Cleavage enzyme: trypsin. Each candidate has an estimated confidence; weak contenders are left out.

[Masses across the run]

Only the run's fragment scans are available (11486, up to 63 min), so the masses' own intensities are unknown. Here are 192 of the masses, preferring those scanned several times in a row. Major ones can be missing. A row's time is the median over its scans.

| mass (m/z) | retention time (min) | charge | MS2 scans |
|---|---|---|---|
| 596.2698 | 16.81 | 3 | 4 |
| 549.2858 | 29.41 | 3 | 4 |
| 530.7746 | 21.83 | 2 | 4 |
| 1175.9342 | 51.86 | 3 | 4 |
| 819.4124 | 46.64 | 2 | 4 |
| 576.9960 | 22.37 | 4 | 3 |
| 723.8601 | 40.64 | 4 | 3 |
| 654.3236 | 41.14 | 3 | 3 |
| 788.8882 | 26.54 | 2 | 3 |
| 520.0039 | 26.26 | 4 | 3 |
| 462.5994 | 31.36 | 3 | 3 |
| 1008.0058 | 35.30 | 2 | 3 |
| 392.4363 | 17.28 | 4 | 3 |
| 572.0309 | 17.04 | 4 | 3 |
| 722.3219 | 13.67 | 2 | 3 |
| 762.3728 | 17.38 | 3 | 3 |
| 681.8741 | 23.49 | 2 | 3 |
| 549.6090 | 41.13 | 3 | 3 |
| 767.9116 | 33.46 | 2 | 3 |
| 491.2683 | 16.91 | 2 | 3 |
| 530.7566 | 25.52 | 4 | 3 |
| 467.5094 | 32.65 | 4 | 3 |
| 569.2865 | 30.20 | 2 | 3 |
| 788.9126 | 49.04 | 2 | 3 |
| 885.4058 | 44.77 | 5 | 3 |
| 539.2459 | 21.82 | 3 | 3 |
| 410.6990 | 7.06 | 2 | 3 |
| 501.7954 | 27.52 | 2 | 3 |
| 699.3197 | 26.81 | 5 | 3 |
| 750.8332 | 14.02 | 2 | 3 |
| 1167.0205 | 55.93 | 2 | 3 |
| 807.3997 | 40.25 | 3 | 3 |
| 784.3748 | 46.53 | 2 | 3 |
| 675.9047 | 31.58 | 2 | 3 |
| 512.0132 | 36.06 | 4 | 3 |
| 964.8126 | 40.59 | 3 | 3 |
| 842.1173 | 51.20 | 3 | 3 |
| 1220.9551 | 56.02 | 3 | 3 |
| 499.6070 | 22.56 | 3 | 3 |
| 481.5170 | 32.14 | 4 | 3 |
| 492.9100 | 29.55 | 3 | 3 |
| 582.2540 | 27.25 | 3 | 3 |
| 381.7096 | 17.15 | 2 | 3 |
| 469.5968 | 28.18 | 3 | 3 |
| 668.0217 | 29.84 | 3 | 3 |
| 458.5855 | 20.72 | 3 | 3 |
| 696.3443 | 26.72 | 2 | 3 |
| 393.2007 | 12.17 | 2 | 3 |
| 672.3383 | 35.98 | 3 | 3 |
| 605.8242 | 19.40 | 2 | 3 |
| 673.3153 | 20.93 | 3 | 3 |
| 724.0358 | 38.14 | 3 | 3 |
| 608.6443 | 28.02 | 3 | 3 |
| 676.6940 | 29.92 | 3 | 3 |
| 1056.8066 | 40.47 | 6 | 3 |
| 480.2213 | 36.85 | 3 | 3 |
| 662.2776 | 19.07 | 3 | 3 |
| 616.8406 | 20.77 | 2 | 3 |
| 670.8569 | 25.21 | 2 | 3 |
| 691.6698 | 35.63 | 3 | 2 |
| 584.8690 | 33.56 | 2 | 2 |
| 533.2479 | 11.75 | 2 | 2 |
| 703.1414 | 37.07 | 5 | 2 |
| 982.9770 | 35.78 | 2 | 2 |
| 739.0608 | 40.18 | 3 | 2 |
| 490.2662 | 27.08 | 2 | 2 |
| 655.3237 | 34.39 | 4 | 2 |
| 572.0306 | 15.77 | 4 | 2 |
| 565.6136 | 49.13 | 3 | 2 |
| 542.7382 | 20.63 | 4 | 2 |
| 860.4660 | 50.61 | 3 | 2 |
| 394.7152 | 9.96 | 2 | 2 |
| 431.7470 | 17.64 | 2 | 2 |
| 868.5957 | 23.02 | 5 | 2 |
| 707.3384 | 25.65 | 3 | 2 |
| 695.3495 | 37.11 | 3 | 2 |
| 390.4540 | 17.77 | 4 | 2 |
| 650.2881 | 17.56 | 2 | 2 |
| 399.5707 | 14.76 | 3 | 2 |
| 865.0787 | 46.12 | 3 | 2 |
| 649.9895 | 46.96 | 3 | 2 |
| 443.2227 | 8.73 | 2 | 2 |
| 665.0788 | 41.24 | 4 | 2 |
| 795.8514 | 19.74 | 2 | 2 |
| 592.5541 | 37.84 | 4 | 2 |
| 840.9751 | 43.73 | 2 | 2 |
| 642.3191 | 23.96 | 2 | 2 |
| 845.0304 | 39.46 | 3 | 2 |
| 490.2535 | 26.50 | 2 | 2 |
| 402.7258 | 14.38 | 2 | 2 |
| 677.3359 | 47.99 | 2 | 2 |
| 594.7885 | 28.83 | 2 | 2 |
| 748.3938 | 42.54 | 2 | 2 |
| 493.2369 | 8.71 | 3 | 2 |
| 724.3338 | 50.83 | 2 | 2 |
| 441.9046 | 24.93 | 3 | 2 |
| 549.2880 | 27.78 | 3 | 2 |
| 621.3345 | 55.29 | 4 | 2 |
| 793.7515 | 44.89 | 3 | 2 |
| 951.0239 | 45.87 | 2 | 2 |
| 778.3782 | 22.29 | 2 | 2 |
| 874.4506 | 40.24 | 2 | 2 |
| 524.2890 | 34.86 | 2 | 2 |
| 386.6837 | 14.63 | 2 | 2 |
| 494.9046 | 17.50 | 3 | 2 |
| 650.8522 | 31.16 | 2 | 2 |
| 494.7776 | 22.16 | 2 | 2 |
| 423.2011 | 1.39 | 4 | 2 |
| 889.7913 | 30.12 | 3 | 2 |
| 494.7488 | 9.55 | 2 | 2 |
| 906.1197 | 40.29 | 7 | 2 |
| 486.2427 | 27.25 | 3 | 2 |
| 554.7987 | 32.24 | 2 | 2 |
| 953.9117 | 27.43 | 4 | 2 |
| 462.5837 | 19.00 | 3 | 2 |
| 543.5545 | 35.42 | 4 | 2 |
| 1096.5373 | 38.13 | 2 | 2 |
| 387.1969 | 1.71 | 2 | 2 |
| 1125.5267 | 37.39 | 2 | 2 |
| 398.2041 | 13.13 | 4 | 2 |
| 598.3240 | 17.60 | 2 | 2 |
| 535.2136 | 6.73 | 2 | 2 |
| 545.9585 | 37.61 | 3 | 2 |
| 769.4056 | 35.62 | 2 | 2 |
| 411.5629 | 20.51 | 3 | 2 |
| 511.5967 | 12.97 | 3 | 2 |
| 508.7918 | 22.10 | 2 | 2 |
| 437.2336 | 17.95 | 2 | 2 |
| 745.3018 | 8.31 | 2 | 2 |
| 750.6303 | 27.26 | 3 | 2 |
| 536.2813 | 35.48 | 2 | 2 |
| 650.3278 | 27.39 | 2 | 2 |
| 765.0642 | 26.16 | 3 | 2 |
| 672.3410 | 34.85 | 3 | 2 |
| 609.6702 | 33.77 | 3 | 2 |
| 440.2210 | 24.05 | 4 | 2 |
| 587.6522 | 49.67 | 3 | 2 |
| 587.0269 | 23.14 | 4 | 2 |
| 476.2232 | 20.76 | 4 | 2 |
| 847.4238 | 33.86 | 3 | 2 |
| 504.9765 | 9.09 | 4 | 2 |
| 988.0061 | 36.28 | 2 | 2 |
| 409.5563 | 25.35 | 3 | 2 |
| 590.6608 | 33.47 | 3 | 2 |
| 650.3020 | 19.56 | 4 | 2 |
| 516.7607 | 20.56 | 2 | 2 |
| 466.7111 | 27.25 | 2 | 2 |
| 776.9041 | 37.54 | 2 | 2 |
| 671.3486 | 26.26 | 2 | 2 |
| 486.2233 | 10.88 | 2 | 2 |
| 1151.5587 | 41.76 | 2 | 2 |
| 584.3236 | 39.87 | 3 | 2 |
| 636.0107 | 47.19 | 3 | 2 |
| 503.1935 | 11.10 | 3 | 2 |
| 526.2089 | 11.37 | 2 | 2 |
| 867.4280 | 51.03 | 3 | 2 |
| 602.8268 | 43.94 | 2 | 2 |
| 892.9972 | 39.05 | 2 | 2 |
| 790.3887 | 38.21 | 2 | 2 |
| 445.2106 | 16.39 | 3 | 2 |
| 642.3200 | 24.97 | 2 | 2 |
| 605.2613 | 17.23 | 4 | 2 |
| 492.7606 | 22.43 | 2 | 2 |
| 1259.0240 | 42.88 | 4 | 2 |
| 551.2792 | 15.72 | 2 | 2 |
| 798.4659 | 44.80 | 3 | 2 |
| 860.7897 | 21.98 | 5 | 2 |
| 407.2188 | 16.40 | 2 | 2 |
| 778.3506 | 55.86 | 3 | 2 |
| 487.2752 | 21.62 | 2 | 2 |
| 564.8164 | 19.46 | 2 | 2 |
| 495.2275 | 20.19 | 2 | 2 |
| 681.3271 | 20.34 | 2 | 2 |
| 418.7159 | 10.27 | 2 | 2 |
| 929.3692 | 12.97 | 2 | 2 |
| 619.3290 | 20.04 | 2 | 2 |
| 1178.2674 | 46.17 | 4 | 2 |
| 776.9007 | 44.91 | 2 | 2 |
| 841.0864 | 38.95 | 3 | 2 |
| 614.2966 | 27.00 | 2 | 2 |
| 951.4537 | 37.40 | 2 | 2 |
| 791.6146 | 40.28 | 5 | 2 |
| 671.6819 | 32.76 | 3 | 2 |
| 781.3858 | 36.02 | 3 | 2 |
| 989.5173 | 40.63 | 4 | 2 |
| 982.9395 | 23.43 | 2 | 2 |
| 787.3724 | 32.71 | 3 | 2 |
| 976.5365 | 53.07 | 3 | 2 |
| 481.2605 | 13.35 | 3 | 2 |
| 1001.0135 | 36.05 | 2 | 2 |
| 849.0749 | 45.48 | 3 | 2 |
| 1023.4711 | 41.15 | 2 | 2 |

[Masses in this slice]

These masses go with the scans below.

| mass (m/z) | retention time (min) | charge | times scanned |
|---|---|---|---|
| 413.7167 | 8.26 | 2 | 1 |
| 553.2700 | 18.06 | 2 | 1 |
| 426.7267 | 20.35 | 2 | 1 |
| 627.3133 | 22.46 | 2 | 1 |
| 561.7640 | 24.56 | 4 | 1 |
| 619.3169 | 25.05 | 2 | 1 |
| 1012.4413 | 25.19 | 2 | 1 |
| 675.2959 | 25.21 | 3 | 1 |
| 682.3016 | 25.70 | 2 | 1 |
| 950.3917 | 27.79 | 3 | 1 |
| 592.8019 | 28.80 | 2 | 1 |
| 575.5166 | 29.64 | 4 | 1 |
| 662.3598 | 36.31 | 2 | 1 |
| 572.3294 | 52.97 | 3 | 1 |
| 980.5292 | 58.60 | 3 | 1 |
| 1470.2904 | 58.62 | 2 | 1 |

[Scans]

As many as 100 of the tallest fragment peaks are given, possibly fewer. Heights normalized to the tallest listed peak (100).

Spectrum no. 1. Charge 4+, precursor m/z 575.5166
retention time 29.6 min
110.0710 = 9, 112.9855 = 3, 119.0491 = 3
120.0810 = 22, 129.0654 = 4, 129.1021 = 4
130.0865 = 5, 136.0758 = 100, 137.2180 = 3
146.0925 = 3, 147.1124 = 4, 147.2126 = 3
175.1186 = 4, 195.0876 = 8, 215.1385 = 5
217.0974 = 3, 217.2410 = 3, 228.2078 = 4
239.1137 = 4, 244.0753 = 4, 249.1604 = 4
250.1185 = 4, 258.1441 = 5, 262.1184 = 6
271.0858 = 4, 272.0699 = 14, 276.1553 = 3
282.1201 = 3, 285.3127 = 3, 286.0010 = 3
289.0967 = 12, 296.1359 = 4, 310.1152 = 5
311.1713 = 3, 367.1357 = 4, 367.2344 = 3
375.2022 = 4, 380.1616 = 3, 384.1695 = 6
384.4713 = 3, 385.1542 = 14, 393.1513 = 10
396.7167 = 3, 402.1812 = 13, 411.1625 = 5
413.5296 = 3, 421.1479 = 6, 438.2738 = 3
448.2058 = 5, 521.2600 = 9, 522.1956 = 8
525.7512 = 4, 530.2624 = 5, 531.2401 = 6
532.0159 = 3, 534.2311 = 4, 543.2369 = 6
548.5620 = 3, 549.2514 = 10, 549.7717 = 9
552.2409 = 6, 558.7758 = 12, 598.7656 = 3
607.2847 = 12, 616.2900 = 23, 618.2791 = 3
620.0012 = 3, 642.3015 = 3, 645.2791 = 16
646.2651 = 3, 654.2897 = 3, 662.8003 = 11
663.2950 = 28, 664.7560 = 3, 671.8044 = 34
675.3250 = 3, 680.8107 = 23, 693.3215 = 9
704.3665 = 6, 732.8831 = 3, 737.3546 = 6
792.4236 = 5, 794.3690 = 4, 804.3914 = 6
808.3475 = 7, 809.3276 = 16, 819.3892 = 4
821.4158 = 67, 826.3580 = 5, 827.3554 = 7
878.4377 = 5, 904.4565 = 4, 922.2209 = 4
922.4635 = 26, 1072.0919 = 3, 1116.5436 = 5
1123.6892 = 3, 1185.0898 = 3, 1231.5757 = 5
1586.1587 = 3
Top hit: QC[Carbamidomethyl]IFNYLEN[Deamidated]GHTPYREEK (prob. 99%)
Peaks accounted for: imm H = 110.0710; imm F = 120.0810; y1-H2O = 129.1021; y1-NH3 = 130.0865; imm Y = 136.0758; y1 = 147.1124; internal GH = 195.0876; internal HT = 239.1137; y2-H2O = 258.1441; internal FN = 262.1184; b2-H2O = 271.0858; b2-NH3 = 272.0699; y2 = 276.1553; b2 = 289.0967; internal GHT = 296.1359; internal N[Deamidated]GH = 310.1152; internal IFN = 375.2022; b3-H2O = 384.1695; b3-NH3 = 385.1542; b3 = 402.1812; internal N[Deamidated]GHT = 411.1625; y8-H2O 2+ = 521.2600; y8 2+ = 530.2624; b4-H2O = 531.2401; b4 = 549.2514; y9-H2O 2+ = 549.7717; y9 2+ = 558.7758; y10-H2O 2+ = 607.2847; y10 2+ = 616.2900; b5-H2O = 645.2791; b5-NH3 = 646.2651; b5 = 663.2950; y11-H2O 2+ = 671.8044; y11 2+ = 680.8107; y12 2+ = 737.3546; y6-NH3 = 804.3914; b6-H2O = 808.3475; b6-NH3 = 809.3276; y6 = 821.4158; b6 = 826.3580; y7-H2O = 904.4565; y7 = 922.4635; y9 = 1116.5436; y10 = 1231.5757

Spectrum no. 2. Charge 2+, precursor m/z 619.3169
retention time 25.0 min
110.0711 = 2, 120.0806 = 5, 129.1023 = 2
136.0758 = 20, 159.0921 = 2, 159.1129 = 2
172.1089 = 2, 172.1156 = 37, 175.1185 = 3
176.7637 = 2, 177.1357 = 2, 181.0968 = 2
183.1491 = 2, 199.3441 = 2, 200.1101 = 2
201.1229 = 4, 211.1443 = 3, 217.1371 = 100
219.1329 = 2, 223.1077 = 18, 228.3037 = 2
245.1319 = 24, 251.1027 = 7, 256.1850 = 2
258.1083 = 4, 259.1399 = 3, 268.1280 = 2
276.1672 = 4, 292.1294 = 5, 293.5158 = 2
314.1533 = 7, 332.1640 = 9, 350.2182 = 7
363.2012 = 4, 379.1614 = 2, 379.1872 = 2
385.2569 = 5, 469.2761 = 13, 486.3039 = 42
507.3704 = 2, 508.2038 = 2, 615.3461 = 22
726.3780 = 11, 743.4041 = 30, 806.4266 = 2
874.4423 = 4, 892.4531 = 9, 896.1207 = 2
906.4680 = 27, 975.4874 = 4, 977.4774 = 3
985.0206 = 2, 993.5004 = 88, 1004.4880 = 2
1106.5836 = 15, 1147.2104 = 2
Top hit: MLSYQEPLRT (prob. 99%)
Peaks accounted for: imm Y = 136.0758; internal PL-CO = 183.1491; internal LS = 201.1229; internal PL = 211.1443; a2 = 217.1371; internal SY-CO = 223.1077; b2 = 245.1319; internal SY = 251.1027; internal QE = 258.1083; y2-NH3 = 259.1399; y2 = 276.1672; internal YQ = 292.1294; b3-H2O = 314.1533; b3 = 332.1640; y6-H2O 2+ = 363.2012; internal SYQ = 379.1614; y4-NH3 = 469.2761; y4 = 486.3039; internal SYQE = 508.2038; y5 = 615.3461; y6-NH3 = 726.3780; y6 = 743.4041; y7 = 906.4680; y8-H2O = 975.4874; y8 = 993.5004; y9 = 1106.5836

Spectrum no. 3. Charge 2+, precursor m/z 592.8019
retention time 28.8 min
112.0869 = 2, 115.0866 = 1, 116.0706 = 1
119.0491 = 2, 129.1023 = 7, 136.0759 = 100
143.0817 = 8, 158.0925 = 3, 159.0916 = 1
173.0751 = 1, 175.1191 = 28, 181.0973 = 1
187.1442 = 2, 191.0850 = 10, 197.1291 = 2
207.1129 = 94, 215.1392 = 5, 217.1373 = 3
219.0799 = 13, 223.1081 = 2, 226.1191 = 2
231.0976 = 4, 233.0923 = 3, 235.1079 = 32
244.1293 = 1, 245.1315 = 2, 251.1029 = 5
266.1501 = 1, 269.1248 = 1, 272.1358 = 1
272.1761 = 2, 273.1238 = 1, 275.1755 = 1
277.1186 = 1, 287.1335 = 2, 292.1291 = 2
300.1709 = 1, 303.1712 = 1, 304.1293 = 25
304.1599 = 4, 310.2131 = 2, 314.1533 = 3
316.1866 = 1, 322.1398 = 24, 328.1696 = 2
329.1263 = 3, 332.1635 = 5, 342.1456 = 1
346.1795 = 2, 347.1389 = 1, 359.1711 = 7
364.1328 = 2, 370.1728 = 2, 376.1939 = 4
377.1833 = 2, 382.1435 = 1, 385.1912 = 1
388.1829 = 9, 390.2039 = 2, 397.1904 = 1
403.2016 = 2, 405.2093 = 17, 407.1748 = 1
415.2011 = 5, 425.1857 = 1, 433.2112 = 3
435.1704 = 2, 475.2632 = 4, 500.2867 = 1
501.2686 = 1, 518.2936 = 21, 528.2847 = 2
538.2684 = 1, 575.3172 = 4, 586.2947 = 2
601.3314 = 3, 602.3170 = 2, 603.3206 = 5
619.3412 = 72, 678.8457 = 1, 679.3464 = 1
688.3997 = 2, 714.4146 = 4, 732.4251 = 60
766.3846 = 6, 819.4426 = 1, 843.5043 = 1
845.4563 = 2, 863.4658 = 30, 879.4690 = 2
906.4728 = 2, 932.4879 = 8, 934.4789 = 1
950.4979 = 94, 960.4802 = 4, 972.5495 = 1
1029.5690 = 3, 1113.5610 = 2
Top hit: AYSMLTITER (prob. 99%)
Peaks accounted for: imm R-NH3 = 112.0869; imm Y = 136.0759; y1-NH3 = 158.0925; y1 = 175.1191; internal LT-CO = 187.1442; internal SM-CO = 191.0850; internal LT-H2O = 197.1291; a2 = 207.1129; internal LT = 215.1392; internal ML-CO = 217.1373; internal SM = 219.0799; internal YS-CO = 223.1081; internal TE = 231.0976; internal YS-H2O = 233.0923; b2 = 235.1079; internal ML = 245.1315; internal YS = 251.1029; y2-NH3 = 287.1335; b3-H2O = 304.1293; y2 = 304.1599; internal SML-H2O = 314.1533; internal TIT = 316.1866; b3 = 322.1398; internal MLT-H2O = 328.1696; internal SML = 332.1635; internal MLT = 346.1795; internal YSM-H2O = 364.1328; internal YSM = 382.1435; y3-NH3 = 388.1829; y3 = 405.2093; internal SMLT = 433.2112; b4-H2O = 435.1704; y4-H2O = 500.2867; y4-NH3 = 501.2686; y4 = 518.2936; y5-H2O = 601.3314; y5-NH3 = 602.3170; y5 = 619.3412; y6-H2O = 714.4146; y6 = 732.4251; y7-H2O = 845.4563; y7 = 863.4658; y8-H2O = 932.4879; y8 = 950.4979; y9 = 1113.5610

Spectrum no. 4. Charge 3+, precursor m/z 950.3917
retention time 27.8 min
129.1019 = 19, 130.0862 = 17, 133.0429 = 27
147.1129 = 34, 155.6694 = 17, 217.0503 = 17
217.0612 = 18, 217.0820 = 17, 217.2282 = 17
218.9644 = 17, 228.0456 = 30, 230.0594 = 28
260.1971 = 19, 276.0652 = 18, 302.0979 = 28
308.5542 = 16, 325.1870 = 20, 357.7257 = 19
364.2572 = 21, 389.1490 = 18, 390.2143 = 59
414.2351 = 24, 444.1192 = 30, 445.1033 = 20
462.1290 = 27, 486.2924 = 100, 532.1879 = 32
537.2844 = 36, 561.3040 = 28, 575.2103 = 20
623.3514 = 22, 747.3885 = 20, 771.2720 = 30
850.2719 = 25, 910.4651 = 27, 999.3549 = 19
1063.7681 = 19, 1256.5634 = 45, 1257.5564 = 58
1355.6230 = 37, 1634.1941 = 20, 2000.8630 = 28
Top hit: C[Carbamidomethyl]N[Deamidated]GELDC[Carbamidomethyl]ITGEDEVGC[Carbamidomethyl]EETGHPEIK (prob. 90%)
Peaks accounted for: y1-H2O = 129.1019; y1-NH3 = 130.0862; a1 = 133.0429; y1 = 147.1129; y2 = 260.1971; b2 = 276.0652; internal N[Deamidated]GE = 302.0979; internal LDC[Carbamidomethyl] = 389.1490; b4-H2O = 444.1192; b4-NH3 = 445.1033; b4 = 462.1290; y4 = 486.2924; b5 = 575.2103; y5 = 623.3514; b7 = 850.2719; y8 = 910.4651; y11 = 1256.5634; y11 isotope = 1257.5564; y12 = 1355.6230

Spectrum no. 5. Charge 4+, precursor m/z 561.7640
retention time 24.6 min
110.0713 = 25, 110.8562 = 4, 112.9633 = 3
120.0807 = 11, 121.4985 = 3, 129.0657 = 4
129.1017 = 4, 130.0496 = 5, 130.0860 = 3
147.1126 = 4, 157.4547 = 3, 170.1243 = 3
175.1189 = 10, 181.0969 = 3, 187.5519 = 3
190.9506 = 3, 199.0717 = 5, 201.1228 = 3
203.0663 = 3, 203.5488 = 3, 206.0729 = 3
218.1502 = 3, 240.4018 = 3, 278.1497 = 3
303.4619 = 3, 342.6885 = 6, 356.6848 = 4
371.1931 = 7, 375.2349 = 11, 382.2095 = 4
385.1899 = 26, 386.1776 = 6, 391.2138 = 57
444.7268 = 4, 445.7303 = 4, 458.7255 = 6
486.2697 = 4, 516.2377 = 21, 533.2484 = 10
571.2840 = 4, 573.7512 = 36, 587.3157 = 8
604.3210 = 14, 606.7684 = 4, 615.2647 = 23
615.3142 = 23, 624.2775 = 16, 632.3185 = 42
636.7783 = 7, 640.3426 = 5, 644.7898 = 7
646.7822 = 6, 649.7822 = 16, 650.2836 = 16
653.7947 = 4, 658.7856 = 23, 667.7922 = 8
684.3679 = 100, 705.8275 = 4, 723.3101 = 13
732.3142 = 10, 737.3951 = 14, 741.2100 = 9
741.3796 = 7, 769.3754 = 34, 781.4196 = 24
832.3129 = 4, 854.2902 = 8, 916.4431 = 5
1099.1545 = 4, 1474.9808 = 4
Top hit: NRDFVHFDDTSEPPTE[Dehydrated]TVR (prob. 45%); alternatively NRDFVHFDDTSEPPT[Dehydrated]ETVR (prob. 40%); alternatively none of these (prob. 15%)
Peaks accounted for (best match): imm H = 110.0713; imm F = 120.0807; y1 = 175.1189; internal TV = 201.1228; y6 2+ = 342.6885; y3 = 375.2349; y7-H2O 2+ = 382.2095; b6 2+ = 385.1899; b3 = 386.1776; y7 2+ = 391.2138; b7 2+ = 458.7255; y4 = 486.2697; b8 2+ = 516.2377; b4 = 533.2484; b9 2+ = 573.7512; y5 = 587.3157; a5 = 604.3210; b10-H2O 2+ = 615.2647; b10 2+ = 624.2775; b5 = 632.3185; b11-H2O 2+ = 658.7856; b11 2+ = 667.7922; y6 = 684.3679; b12-H2O 2+ = 723.3101; b12 2+ = 732.3142; a6 = 741.3796; b6 = 769.3754; y7 = 781.4196; b7 = 916.4431

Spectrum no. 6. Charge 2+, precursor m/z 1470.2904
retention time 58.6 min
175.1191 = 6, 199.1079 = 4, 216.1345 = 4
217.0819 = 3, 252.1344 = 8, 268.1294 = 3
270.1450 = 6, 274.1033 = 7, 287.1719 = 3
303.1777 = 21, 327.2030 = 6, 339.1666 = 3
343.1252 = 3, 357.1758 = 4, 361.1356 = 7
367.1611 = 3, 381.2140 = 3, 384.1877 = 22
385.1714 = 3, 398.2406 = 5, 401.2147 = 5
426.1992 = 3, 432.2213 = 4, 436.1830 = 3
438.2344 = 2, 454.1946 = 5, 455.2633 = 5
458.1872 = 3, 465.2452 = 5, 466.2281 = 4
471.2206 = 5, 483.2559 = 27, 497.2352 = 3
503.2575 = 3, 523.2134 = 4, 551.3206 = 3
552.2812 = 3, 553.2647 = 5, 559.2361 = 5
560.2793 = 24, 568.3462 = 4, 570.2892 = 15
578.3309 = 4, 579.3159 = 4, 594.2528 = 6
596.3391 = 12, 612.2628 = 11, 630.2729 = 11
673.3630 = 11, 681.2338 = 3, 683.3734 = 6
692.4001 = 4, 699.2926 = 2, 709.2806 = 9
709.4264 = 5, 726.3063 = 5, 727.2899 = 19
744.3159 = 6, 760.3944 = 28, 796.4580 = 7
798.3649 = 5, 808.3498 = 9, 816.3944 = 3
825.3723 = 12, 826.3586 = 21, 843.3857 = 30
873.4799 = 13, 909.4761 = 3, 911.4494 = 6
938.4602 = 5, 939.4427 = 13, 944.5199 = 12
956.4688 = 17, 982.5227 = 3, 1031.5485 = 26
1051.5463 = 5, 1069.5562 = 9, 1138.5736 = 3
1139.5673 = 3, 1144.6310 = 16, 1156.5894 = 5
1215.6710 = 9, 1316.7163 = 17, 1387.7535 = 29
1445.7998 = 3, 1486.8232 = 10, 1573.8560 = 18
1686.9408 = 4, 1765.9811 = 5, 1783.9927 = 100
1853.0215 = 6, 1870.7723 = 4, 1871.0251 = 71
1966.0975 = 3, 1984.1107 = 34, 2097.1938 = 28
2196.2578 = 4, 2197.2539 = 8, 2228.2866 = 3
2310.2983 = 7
Top hit: SGESPTANVLLSPLSVATALSALSLGAEQR (prob. 99%)
Peaks accounted for: y1 = 175.1191; internal PT = 199.1079; internal ES = 217.0819; internal PTA-H2O = 252.1344; internal PTA = 270.1450; b3 = 274.1033; y2 = 303.1777; internal NVL = 327.2030; b4-H2O = 343.1252; internal SPTA = 357.1758; b4 = 361.1356; internal PTAN = 384.1877; internal ANVL = 398.2406; y3 = 432.2213; b5 = 458.1872; internal PTANV = 483.2559; y4 = 503.2575; b6 = 559.2361; y5 = 560.2793; internal PTANVL = 596.3391; b7-H2O = 612.2628; b7 = 630.2729; y6 = 673.3630; b8-H2O = 726.3063; b8-NH3 = 727.2899; b8 = 744.3159; y7 = 760.3944; b9-H2O = 825.3723; b9-NH3 = 826.3586; b9 = 843.3857; y8 = 873.4799; b10-H2O = 938.4602; b10-NH3 = 939.4427; y9 = 944.5199; b10 = 956.4688; y10 = 1031.5485; b11-H2O = 1051.5463; b11 = 1069.5562; b12-H2O = 1138.5736; b12-NH3 = 1139.5673; y11 = 1144.6310; b12 = 1156.5894; y12 = 1215.6710; y13 = 1316.7163; y14 = 1387.7535; y15 = 1486.8232; y16 = 1573.8560; y17 = 1686.9408; y18-H2O = 1765.9811; y18 = 1783.9927; y19-H2O = 1853.0215; y19 = 1871.0251; y20-H2O = 1966.0975; y20 = 1984.1107; y21 = 2097.1938; y22 = 2196.2578; y22 isotope = 2197.2539; y23 = 2310.2983

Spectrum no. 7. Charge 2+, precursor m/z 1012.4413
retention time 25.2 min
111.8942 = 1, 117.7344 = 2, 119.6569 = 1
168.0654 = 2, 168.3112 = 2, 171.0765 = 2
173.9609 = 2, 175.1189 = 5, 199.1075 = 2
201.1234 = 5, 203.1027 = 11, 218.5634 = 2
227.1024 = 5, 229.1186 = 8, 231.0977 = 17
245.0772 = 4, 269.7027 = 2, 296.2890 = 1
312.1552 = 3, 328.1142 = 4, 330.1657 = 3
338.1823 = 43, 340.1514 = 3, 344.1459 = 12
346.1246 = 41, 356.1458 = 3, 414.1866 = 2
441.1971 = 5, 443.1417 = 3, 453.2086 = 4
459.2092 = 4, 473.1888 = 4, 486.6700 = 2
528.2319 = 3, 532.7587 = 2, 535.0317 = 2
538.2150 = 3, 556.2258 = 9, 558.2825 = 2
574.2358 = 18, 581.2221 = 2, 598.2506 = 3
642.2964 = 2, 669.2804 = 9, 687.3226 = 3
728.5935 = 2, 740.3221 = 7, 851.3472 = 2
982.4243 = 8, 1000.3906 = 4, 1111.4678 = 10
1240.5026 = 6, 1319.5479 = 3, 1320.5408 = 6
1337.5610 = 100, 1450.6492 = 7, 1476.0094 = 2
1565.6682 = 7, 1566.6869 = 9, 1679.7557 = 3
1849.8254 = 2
Top hit: TEDLDLPEENQASEDYR (prob. 99%)
Peaks accounted for: y1 = 175.1189; internal PE-CO = 199.1075; internal DL-CO = 201.1234; a2 = 203.1027; internal PE = 227.1024; internal DL = 229.1186; b2 = 231.0977; internal ED = 245.0772; b3-H2O = 328.1142; y2 = 338.1823; internal DLD = 344.1459; b3 = 346.1246; internal PEE = 356.1458; b4-H2O = 441.1971; y3 = 453.2086; b4 = 459.2092; internal EDLD = 473.1888; b5 = 574.2358; internal PEENQ = 598.2506; y5 = 669.2804; b6 = 687.3226; y6 = 740.3221; y7-NH3 = 851.3472; y8 = 982.4243; y9 = 1111.4678; y10 = 1240.5026; y11-H2O = 1319.5479; y11-NH3 = 1320.5408; y11 = 1337.5610; y12 = 1450.6492; y13 = 1565.6682

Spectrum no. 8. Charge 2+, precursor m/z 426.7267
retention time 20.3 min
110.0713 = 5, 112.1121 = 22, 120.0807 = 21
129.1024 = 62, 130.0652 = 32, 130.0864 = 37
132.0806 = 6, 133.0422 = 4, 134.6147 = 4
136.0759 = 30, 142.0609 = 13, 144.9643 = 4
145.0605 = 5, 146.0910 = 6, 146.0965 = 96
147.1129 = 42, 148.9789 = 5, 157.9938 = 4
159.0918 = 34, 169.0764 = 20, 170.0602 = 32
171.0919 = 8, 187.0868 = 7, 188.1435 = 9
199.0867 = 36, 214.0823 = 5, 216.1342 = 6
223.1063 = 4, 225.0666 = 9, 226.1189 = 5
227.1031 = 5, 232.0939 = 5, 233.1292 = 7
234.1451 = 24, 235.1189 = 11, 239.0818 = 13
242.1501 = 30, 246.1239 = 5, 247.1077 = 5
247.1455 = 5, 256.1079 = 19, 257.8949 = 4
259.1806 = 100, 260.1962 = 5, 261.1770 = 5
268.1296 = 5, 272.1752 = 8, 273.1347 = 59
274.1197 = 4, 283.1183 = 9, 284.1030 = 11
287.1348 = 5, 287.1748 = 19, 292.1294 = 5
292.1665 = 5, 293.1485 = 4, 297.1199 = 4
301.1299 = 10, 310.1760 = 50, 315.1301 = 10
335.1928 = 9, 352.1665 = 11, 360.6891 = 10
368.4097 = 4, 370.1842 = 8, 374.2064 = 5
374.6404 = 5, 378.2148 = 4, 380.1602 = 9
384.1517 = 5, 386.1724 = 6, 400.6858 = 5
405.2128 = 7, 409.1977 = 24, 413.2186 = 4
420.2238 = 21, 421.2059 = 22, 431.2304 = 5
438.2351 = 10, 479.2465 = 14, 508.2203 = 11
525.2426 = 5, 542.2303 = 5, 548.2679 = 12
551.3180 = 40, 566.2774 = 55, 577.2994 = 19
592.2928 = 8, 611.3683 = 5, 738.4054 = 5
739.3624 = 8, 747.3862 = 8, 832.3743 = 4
Top hit: no peptide assigned

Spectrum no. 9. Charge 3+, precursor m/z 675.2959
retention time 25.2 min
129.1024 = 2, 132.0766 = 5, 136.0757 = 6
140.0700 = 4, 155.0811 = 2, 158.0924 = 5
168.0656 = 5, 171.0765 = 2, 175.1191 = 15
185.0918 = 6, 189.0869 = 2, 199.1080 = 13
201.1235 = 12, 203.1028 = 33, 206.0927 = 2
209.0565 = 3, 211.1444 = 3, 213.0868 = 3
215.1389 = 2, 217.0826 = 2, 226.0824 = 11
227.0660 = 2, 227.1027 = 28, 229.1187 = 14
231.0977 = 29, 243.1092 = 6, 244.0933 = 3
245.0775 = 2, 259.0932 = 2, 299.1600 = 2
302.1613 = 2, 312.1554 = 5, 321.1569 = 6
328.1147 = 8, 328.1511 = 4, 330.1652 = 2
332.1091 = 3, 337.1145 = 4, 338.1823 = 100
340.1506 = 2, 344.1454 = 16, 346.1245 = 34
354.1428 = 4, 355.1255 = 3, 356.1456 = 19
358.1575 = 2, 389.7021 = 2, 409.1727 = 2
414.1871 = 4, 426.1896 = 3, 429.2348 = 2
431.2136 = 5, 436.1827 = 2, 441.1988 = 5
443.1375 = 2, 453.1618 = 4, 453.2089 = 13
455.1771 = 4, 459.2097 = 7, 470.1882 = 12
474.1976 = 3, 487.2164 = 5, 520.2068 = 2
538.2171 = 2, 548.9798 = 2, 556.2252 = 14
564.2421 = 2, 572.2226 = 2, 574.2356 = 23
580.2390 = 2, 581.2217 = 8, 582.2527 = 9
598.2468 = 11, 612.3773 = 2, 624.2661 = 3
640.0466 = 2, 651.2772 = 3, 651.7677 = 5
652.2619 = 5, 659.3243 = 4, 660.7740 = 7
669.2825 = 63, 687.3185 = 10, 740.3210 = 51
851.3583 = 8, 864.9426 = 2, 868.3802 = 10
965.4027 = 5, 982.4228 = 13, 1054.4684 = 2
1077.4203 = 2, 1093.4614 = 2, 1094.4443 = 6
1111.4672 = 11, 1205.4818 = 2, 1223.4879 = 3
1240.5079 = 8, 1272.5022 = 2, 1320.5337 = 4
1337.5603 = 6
Same neutral mass as scan 7, in a different charge state and at about the same time. Recurring here: scan 7's y2, y3, y5, y6, y8, y9, y10 and y11.
Top hit: TEDLDLPEENQASEDYR (prob. 99%)
Peaks accounted for: imm Y = 136.0757; y1-NH3 = 158.0924; y1 = 175.1191; internal SE-CO = 189.0869; internal PE-CO = 199.1080; internal DL-CO = 201.1235; a2 = 203.1028; internal LP = 211.1444; b2-H2O = 213.0868; internal SE = 217.0826; internal EN-H2O = 226.0824; internal ED-H2O = 227.0660; internal PE = 227.1027; internal DL = 229.1187; b2 = 231.0977; internal NQ = 243.1092; internal EN = 244.0933; internal ED = 245.0775; internal EE = 259.0932; y2-NH3 = 321.1569; b3-H2O = 328.1147; internal SED = 332.1091; y2 = 338.1823; internal DLD = 344.1454; b3 = 346.1245; internal PEE = 356.1456; a4 = 431.2136; y3-NH3 = 436.1827; b4-H2O = 441.1988; y3 = 453.2089; b4 = 459.2097; internal PEEN = 470.1882; y4-H2O = 564.2421; b5 = 574.2356; y4 = 582.2527; internal PEENQ = 598.2468; y5-H2O = 651.2772; y5-NH3 = 652.2619; a6 = 659.3243; y11-NH3 2+ = 660.7740; y5 = 669.2825; b6 = 687.3185; y6 = 740.3210; y7-NH3 = 851.3583; y7 = 868.3802; y8-NH3 = 965.4027; y8 = 982.4228; y9-H2O = 1093.4614; y9-NH3 = 1094.4443; y9 = 1111.4672; y10-NH3 = 1223.4879; y10 = 1240.5079; y11-NH3 = 1320.5337; y11 = 1337.5603

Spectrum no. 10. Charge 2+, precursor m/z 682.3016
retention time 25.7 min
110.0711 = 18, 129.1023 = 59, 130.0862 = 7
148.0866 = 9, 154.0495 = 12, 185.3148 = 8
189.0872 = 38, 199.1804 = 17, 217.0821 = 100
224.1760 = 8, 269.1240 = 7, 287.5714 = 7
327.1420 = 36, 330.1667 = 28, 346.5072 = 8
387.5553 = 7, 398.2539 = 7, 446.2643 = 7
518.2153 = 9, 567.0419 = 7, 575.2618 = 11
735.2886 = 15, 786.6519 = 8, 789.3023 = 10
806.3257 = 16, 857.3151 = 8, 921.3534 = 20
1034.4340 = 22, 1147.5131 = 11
Top hit: SELLDAC[Carbamidomethyl]TFHGN (prob. 99%)
Peaks accounted for: imm H = 110.0711; a2 = 189.0872; b2 = 217.0821; y3 = 327.1420; b3 = 330.1667; y5 = 575.2618; y6 = 735.2886; y7-NH3 = 789.3023; y7 = 806.3257; y8 = 921.3534; y9 = 1034.4340; y10 = 1147.5131

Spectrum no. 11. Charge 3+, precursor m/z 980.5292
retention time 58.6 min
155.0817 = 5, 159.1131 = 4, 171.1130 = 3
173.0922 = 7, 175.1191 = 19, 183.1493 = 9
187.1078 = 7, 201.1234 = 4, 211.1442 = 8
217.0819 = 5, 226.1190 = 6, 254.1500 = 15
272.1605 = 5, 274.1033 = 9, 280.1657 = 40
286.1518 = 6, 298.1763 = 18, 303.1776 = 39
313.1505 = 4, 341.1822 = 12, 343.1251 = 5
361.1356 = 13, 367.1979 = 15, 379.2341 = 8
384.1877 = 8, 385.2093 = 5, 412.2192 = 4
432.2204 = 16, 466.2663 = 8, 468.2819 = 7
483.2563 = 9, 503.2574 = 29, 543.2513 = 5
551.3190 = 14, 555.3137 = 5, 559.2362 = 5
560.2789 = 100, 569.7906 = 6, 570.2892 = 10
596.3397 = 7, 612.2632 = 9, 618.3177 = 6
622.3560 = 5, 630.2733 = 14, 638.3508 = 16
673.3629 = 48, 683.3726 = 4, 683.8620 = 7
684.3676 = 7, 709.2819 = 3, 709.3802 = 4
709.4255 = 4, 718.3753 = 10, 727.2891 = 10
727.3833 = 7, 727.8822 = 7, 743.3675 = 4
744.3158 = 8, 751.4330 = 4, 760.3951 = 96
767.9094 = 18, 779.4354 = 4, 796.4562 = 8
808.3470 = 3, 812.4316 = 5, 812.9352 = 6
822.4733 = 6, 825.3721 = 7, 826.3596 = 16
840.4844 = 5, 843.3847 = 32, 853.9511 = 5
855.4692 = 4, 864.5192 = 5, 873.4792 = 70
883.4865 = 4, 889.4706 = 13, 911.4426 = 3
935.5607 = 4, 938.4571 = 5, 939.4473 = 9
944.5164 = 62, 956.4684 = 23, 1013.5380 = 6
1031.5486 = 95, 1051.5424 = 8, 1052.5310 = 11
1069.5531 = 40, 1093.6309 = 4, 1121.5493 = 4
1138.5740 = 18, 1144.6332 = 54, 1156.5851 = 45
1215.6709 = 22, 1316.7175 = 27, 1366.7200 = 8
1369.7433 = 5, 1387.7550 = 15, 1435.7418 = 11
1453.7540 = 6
The same neutral mass as scan 6, in a different charge state and at about the same time. The peaks in common include scan 6's y7, y8, y9, y10, y11, y12, y13 and y14.
Top hit: SGESPTANVLLSPLSVATALSALSLGAEQR (prob. 99%)
Peaks accounted for: internal TA-H2O = 155.0817; internal SV-CO = 159.1131; internal VA = 171.1130; internal TA = 173.0922; y1 = 175.1191; internal PL-CO = 183.1493; internal SV = 187.1078; internal LS = 201.1234; internal PL = 211.1442; internal ES = 217.0819; internal VAT-H2O = 254.1500; internal VAT = 272.1605; b3 = 274.1033; internal LSP-H2O = 280.1657; y2-NH3 = 286.1518; internal LSP = 298.1763; y2 = 303.1776; b4-H2O = 343.1251; b4 = 361.1356; internal PTAN = 384.1877; internal SPLS = 385.2093; y3 = 432.2204; internal PLSVA = 468.2819; internal PTANV = 483.2563; y4 = 503.2574; y5-NH3 = 543.2513; b6 = 559.2362; y5 = 560.2789; internal PTANVL = 596.3397; b7-H2O = 612.2632; b7 = 630.2733; y6 = 673.3629; b8-NH3 = 727.2891; y7-NH3 = 743.3675; b8 = 744.3158; y7 = 760.3951; b9-H2O = 825.3721; b9-NH3 = 826.3596; b9 = 843.3847; y8-H2O = 855.4692; y8 = 873.4792; y18-H2O 2+ = 883.4865; b10-H2O = 938.4571; b10-NH3 = 939.4473; y9 = 944.5164; b10 = 956.4684; y10-H2O = 1013.5380; y10 = 1031.5486; b11-H2O = 1051.5424; b11-NH3 = 1052.5310; b11 = 1069.5531; b12-H2O = 1138.5740; y11 = 1144.6332; b12 = 1156.5851; y12 = 1215.6709; y13 = 1316.7175; b14 = 1366.7200; y14-H2O = 1369.7433; y14 = 1387.7550; b15-H2O = 1435.7418; b15 = 1453.7540

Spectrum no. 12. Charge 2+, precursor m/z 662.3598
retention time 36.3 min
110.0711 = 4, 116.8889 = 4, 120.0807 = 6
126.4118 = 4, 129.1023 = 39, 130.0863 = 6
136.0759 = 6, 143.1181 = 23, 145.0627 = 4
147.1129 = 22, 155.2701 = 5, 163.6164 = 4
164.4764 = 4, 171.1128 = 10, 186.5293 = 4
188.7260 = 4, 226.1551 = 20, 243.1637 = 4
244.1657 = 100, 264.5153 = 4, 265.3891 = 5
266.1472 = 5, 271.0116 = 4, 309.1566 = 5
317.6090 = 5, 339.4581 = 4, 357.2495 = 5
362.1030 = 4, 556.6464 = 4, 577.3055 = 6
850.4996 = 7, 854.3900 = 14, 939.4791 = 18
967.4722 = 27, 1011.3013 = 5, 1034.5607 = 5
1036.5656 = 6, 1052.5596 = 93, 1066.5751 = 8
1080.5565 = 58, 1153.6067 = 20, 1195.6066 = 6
Top hit: GLSSEAVTSLLPK plus a sodium ion in place of a proton (+21.982 Da), site not determined (prob. 90%)
Peaks accounted for: y1-H2O = 129.1023; y1-NH3 = 130.0863; a2 = 143.1181; y1 = 147.1129; b2 = 171.1128; y2-H2O = 226.1551; y2 = 244.1657; y3 = 357.2495; y11 2+ = 577.3055; b9 = 854.3900; a10 = 939.4791; b10 = 967.4722; a11 = 1052.5596; y10 = 1066.5751; b11 = 1080.5565; y11 = 1153.6067

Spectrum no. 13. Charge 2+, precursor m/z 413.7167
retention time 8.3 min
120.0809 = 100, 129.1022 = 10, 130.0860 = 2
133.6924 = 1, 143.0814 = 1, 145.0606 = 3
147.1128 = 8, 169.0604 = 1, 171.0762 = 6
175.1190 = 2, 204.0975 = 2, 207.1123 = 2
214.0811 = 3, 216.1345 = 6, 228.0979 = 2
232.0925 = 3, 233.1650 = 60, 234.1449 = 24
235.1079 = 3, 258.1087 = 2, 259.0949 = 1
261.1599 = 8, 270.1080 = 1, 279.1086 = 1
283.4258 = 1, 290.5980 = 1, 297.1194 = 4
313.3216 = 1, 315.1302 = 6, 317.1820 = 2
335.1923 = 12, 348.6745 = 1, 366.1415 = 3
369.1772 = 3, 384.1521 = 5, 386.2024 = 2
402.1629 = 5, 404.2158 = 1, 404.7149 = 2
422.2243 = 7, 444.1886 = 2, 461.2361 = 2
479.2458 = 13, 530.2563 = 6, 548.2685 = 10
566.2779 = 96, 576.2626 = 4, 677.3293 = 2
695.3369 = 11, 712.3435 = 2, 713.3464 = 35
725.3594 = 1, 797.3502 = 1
Top hit: LFSGSTSK (prob. 90%)
Peaks accounted for: imm F = 120.0809; y1-H2O = 129.1022; y1-NH3 = 130.0860; internal SG = 145.0606; y1 = 147.1128; internal FS-CO = 207.1123; internal SGS-H2O = 214.0811; y2-H2O = 216.1345; internal SGS = 232.0925; a2 = 233.1650; y2 = 234.1449; internal FS = 235.1079; b2 = 261.1599; y3-H2O = 317.1820; y3 = 335.1923; y4-H2O = 404.2158; precursor-H2O 2+ = 404.7149; y4 = 422.2243; y5-H2O = 461.2361; y5 = 479.2458; y6-H2O = 548.2685; y6 = 566.2779; y7-H2O = 695.3369; y7 = 713.3464

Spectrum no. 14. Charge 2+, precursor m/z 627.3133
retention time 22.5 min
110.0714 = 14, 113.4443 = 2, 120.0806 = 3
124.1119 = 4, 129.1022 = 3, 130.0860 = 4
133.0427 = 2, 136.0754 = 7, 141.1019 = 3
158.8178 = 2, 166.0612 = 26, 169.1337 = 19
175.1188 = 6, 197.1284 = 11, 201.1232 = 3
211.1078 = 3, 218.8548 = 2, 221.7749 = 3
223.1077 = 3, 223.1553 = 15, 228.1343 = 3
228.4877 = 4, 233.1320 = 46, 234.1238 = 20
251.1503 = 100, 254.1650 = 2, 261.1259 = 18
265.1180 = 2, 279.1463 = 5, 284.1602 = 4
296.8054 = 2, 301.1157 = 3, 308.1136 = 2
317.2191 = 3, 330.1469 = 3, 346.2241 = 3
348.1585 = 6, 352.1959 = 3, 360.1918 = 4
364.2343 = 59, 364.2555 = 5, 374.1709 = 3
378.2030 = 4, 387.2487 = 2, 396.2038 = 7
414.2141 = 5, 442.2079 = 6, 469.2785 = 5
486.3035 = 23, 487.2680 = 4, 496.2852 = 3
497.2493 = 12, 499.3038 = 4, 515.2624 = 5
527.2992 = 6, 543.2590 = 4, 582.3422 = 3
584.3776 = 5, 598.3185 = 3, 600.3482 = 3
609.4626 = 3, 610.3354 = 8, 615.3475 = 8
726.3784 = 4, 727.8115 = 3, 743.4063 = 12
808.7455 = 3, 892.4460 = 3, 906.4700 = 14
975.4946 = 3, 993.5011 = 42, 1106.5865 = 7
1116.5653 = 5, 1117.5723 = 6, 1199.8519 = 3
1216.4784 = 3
Relative to scan 2, the neutral mass is about 15.99 Da heavier. Shared peaks include scan 2's y4, y5, y6, y7, y8 and y9. Shifted by that mass: scan 2's b2 to 261.1259, b3 to 348.1585.
Top hit: M[Oxidation]LSYQEPLRT (prob. 99%)
Peaks accounted for: imm Y = 136.0754; b2-CH4SO = 197.1284; a2 = 233.1320; b2 = 261.1259; b3-CH4SO = 284.1602; b3-H2O = 330.1469; b3 = 348.1585; y4-NH3 = 469.2785; y4 = 486.3035; internal EPLR = 496.2852; y8 2+ = 497.2493; y5-NH3 = 598.3185; y5 = 615.3475; y6-NH3 = 726.3784; y6 = 743.4063; y7 = 906.4700; y8-H2O = 975.4946; y8 = 993.5011; y9 = 1106.5865

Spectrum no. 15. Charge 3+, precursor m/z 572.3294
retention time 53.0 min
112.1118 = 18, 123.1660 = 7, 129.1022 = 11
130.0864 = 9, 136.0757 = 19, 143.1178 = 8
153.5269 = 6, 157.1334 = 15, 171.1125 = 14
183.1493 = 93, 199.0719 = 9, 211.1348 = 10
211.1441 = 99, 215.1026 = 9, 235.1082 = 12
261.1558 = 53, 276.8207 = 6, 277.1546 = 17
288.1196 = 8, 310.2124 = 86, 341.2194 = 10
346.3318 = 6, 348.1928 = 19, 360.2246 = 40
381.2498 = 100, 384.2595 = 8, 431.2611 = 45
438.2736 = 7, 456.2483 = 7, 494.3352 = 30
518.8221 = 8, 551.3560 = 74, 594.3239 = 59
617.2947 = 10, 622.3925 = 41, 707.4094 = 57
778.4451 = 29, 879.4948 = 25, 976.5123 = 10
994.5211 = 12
Top hit: [Delta:H(2)C(2)]-ALVALGAVDTALYAVGGK (prob. 90%)
Peaks accounted for: y1-H2O = 129.1022; y1-NH3 = 130.0864; imm Y = 136.0757; internal VA-CO = 143.1178; internal VA = 171.1125; a2 = 183.1493; b2 = 211.1441; internal VD = 215.1026; internal YA = 235.1082; y3 = 261.1558; internal LY = 277.1546; internal DTA = 288.1196; b3 = 310.2124; internal VALG = 341.2194; internal ALY = 348.1928; y4 = 360.2246; b4 = 381.2498; y5 = 431.2611; b5 = 494.3352; b6 = 551.3560; y6 = 594.3239; b7 = 622.3925; y7 = 707.4094; y8 = 778.4451; y9 = 879.4948; y10-H2O = 976.5123; y10 = 994.5211

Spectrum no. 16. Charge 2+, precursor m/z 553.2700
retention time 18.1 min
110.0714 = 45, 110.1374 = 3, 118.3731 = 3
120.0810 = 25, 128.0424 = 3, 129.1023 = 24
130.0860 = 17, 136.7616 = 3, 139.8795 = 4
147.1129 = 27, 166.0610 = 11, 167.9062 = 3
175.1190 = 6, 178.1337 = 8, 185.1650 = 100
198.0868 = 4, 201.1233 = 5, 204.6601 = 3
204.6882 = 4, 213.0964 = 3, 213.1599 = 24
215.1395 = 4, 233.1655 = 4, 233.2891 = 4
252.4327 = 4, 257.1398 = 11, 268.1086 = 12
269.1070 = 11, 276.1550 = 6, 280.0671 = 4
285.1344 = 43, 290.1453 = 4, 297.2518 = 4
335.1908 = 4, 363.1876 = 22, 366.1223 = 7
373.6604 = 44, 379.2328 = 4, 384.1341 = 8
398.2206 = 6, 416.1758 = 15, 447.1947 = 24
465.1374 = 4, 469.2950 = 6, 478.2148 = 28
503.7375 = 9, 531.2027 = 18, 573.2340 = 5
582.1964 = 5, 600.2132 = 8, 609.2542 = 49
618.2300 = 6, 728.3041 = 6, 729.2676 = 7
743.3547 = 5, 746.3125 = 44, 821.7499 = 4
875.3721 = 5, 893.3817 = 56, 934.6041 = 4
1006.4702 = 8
Top hit: VIFHMDSEK (prob. 99%)
Peaks accounted for: imm H = 110.0714; imm F = 120.0810; y1-H2O = 129.1023; y1-NH3 = 130.0860; y1 = 147.1129; a2 = 185.1650; b2 = 213.1599; internal FH-CO = 257.1398; internal HM = 269.1070; y2 = 276.1550; internal FH = 285.1344; y3 = 363.1876; y6 2+ = 373.6604; internal HMD = 384.1341; internal IFH = 398.2206; internal FHM = 416.1758; y7 2+ = 447.1947; y4 = 478.2148; y8 2+ = 503.7375; internal FHMD = 531.2027; y5 = 609.2542; y6-H2O = 728.3041; b6 = 743.3547; y6 = 746.3125; y7-H2O = 875.3721; y7 = 893.3817; y8 = 1006.4702

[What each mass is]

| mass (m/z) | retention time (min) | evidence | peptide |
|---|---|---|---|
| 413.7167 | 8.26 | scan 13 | LFSGSTSK |
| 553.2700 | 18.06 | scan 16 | VIFHMDSEK |
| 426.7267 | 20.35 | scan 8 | unknown |
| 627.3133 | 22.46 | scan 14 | M[Oxidation]LSYQEPLRT |
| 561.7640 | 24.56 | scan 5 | NRDFVHFDDTSEPPTE[Dehydrated]TVR (site uncertain) |
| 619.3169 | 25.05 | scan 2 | MLSYQEPLRT |
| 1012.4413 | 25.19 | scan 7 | TEDLDLPEENQASEDYR |
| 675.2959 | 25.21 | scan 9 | TEDLDLPEENQASEDYR |
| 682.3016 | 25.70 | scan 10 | SELLDAC[Carbamidomethyl]TFHGN |
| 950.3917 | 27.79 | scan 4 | C[Carbamidomethyl]N[Deamidated]GELDC[Carbamidomethyl]ITGEDEVGC[Carbamidomethyl]EETGHPEIK |
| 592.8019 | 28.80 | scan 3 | AYSMLTITER |
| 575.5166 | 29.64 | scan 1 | QC[Carbamidomethyl]IFNYLEN[Deamidated]GHTPYREEK |
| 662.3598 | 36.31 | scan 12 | GLSSEAVTSLLPK + a sodium ion in place of a proton (+21.982 Da) (site open) |
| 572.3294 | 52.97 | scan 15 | [Delta:H(2)C(2)]-ALVALGAVDTALYAVGGK |
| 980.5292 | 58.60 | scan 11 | SGESPTANVLLSPLSVATALSALSLGAEQR |
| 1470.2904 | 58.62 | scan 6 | SGESPTANVLLSPLSVATALSALSLGAEQR |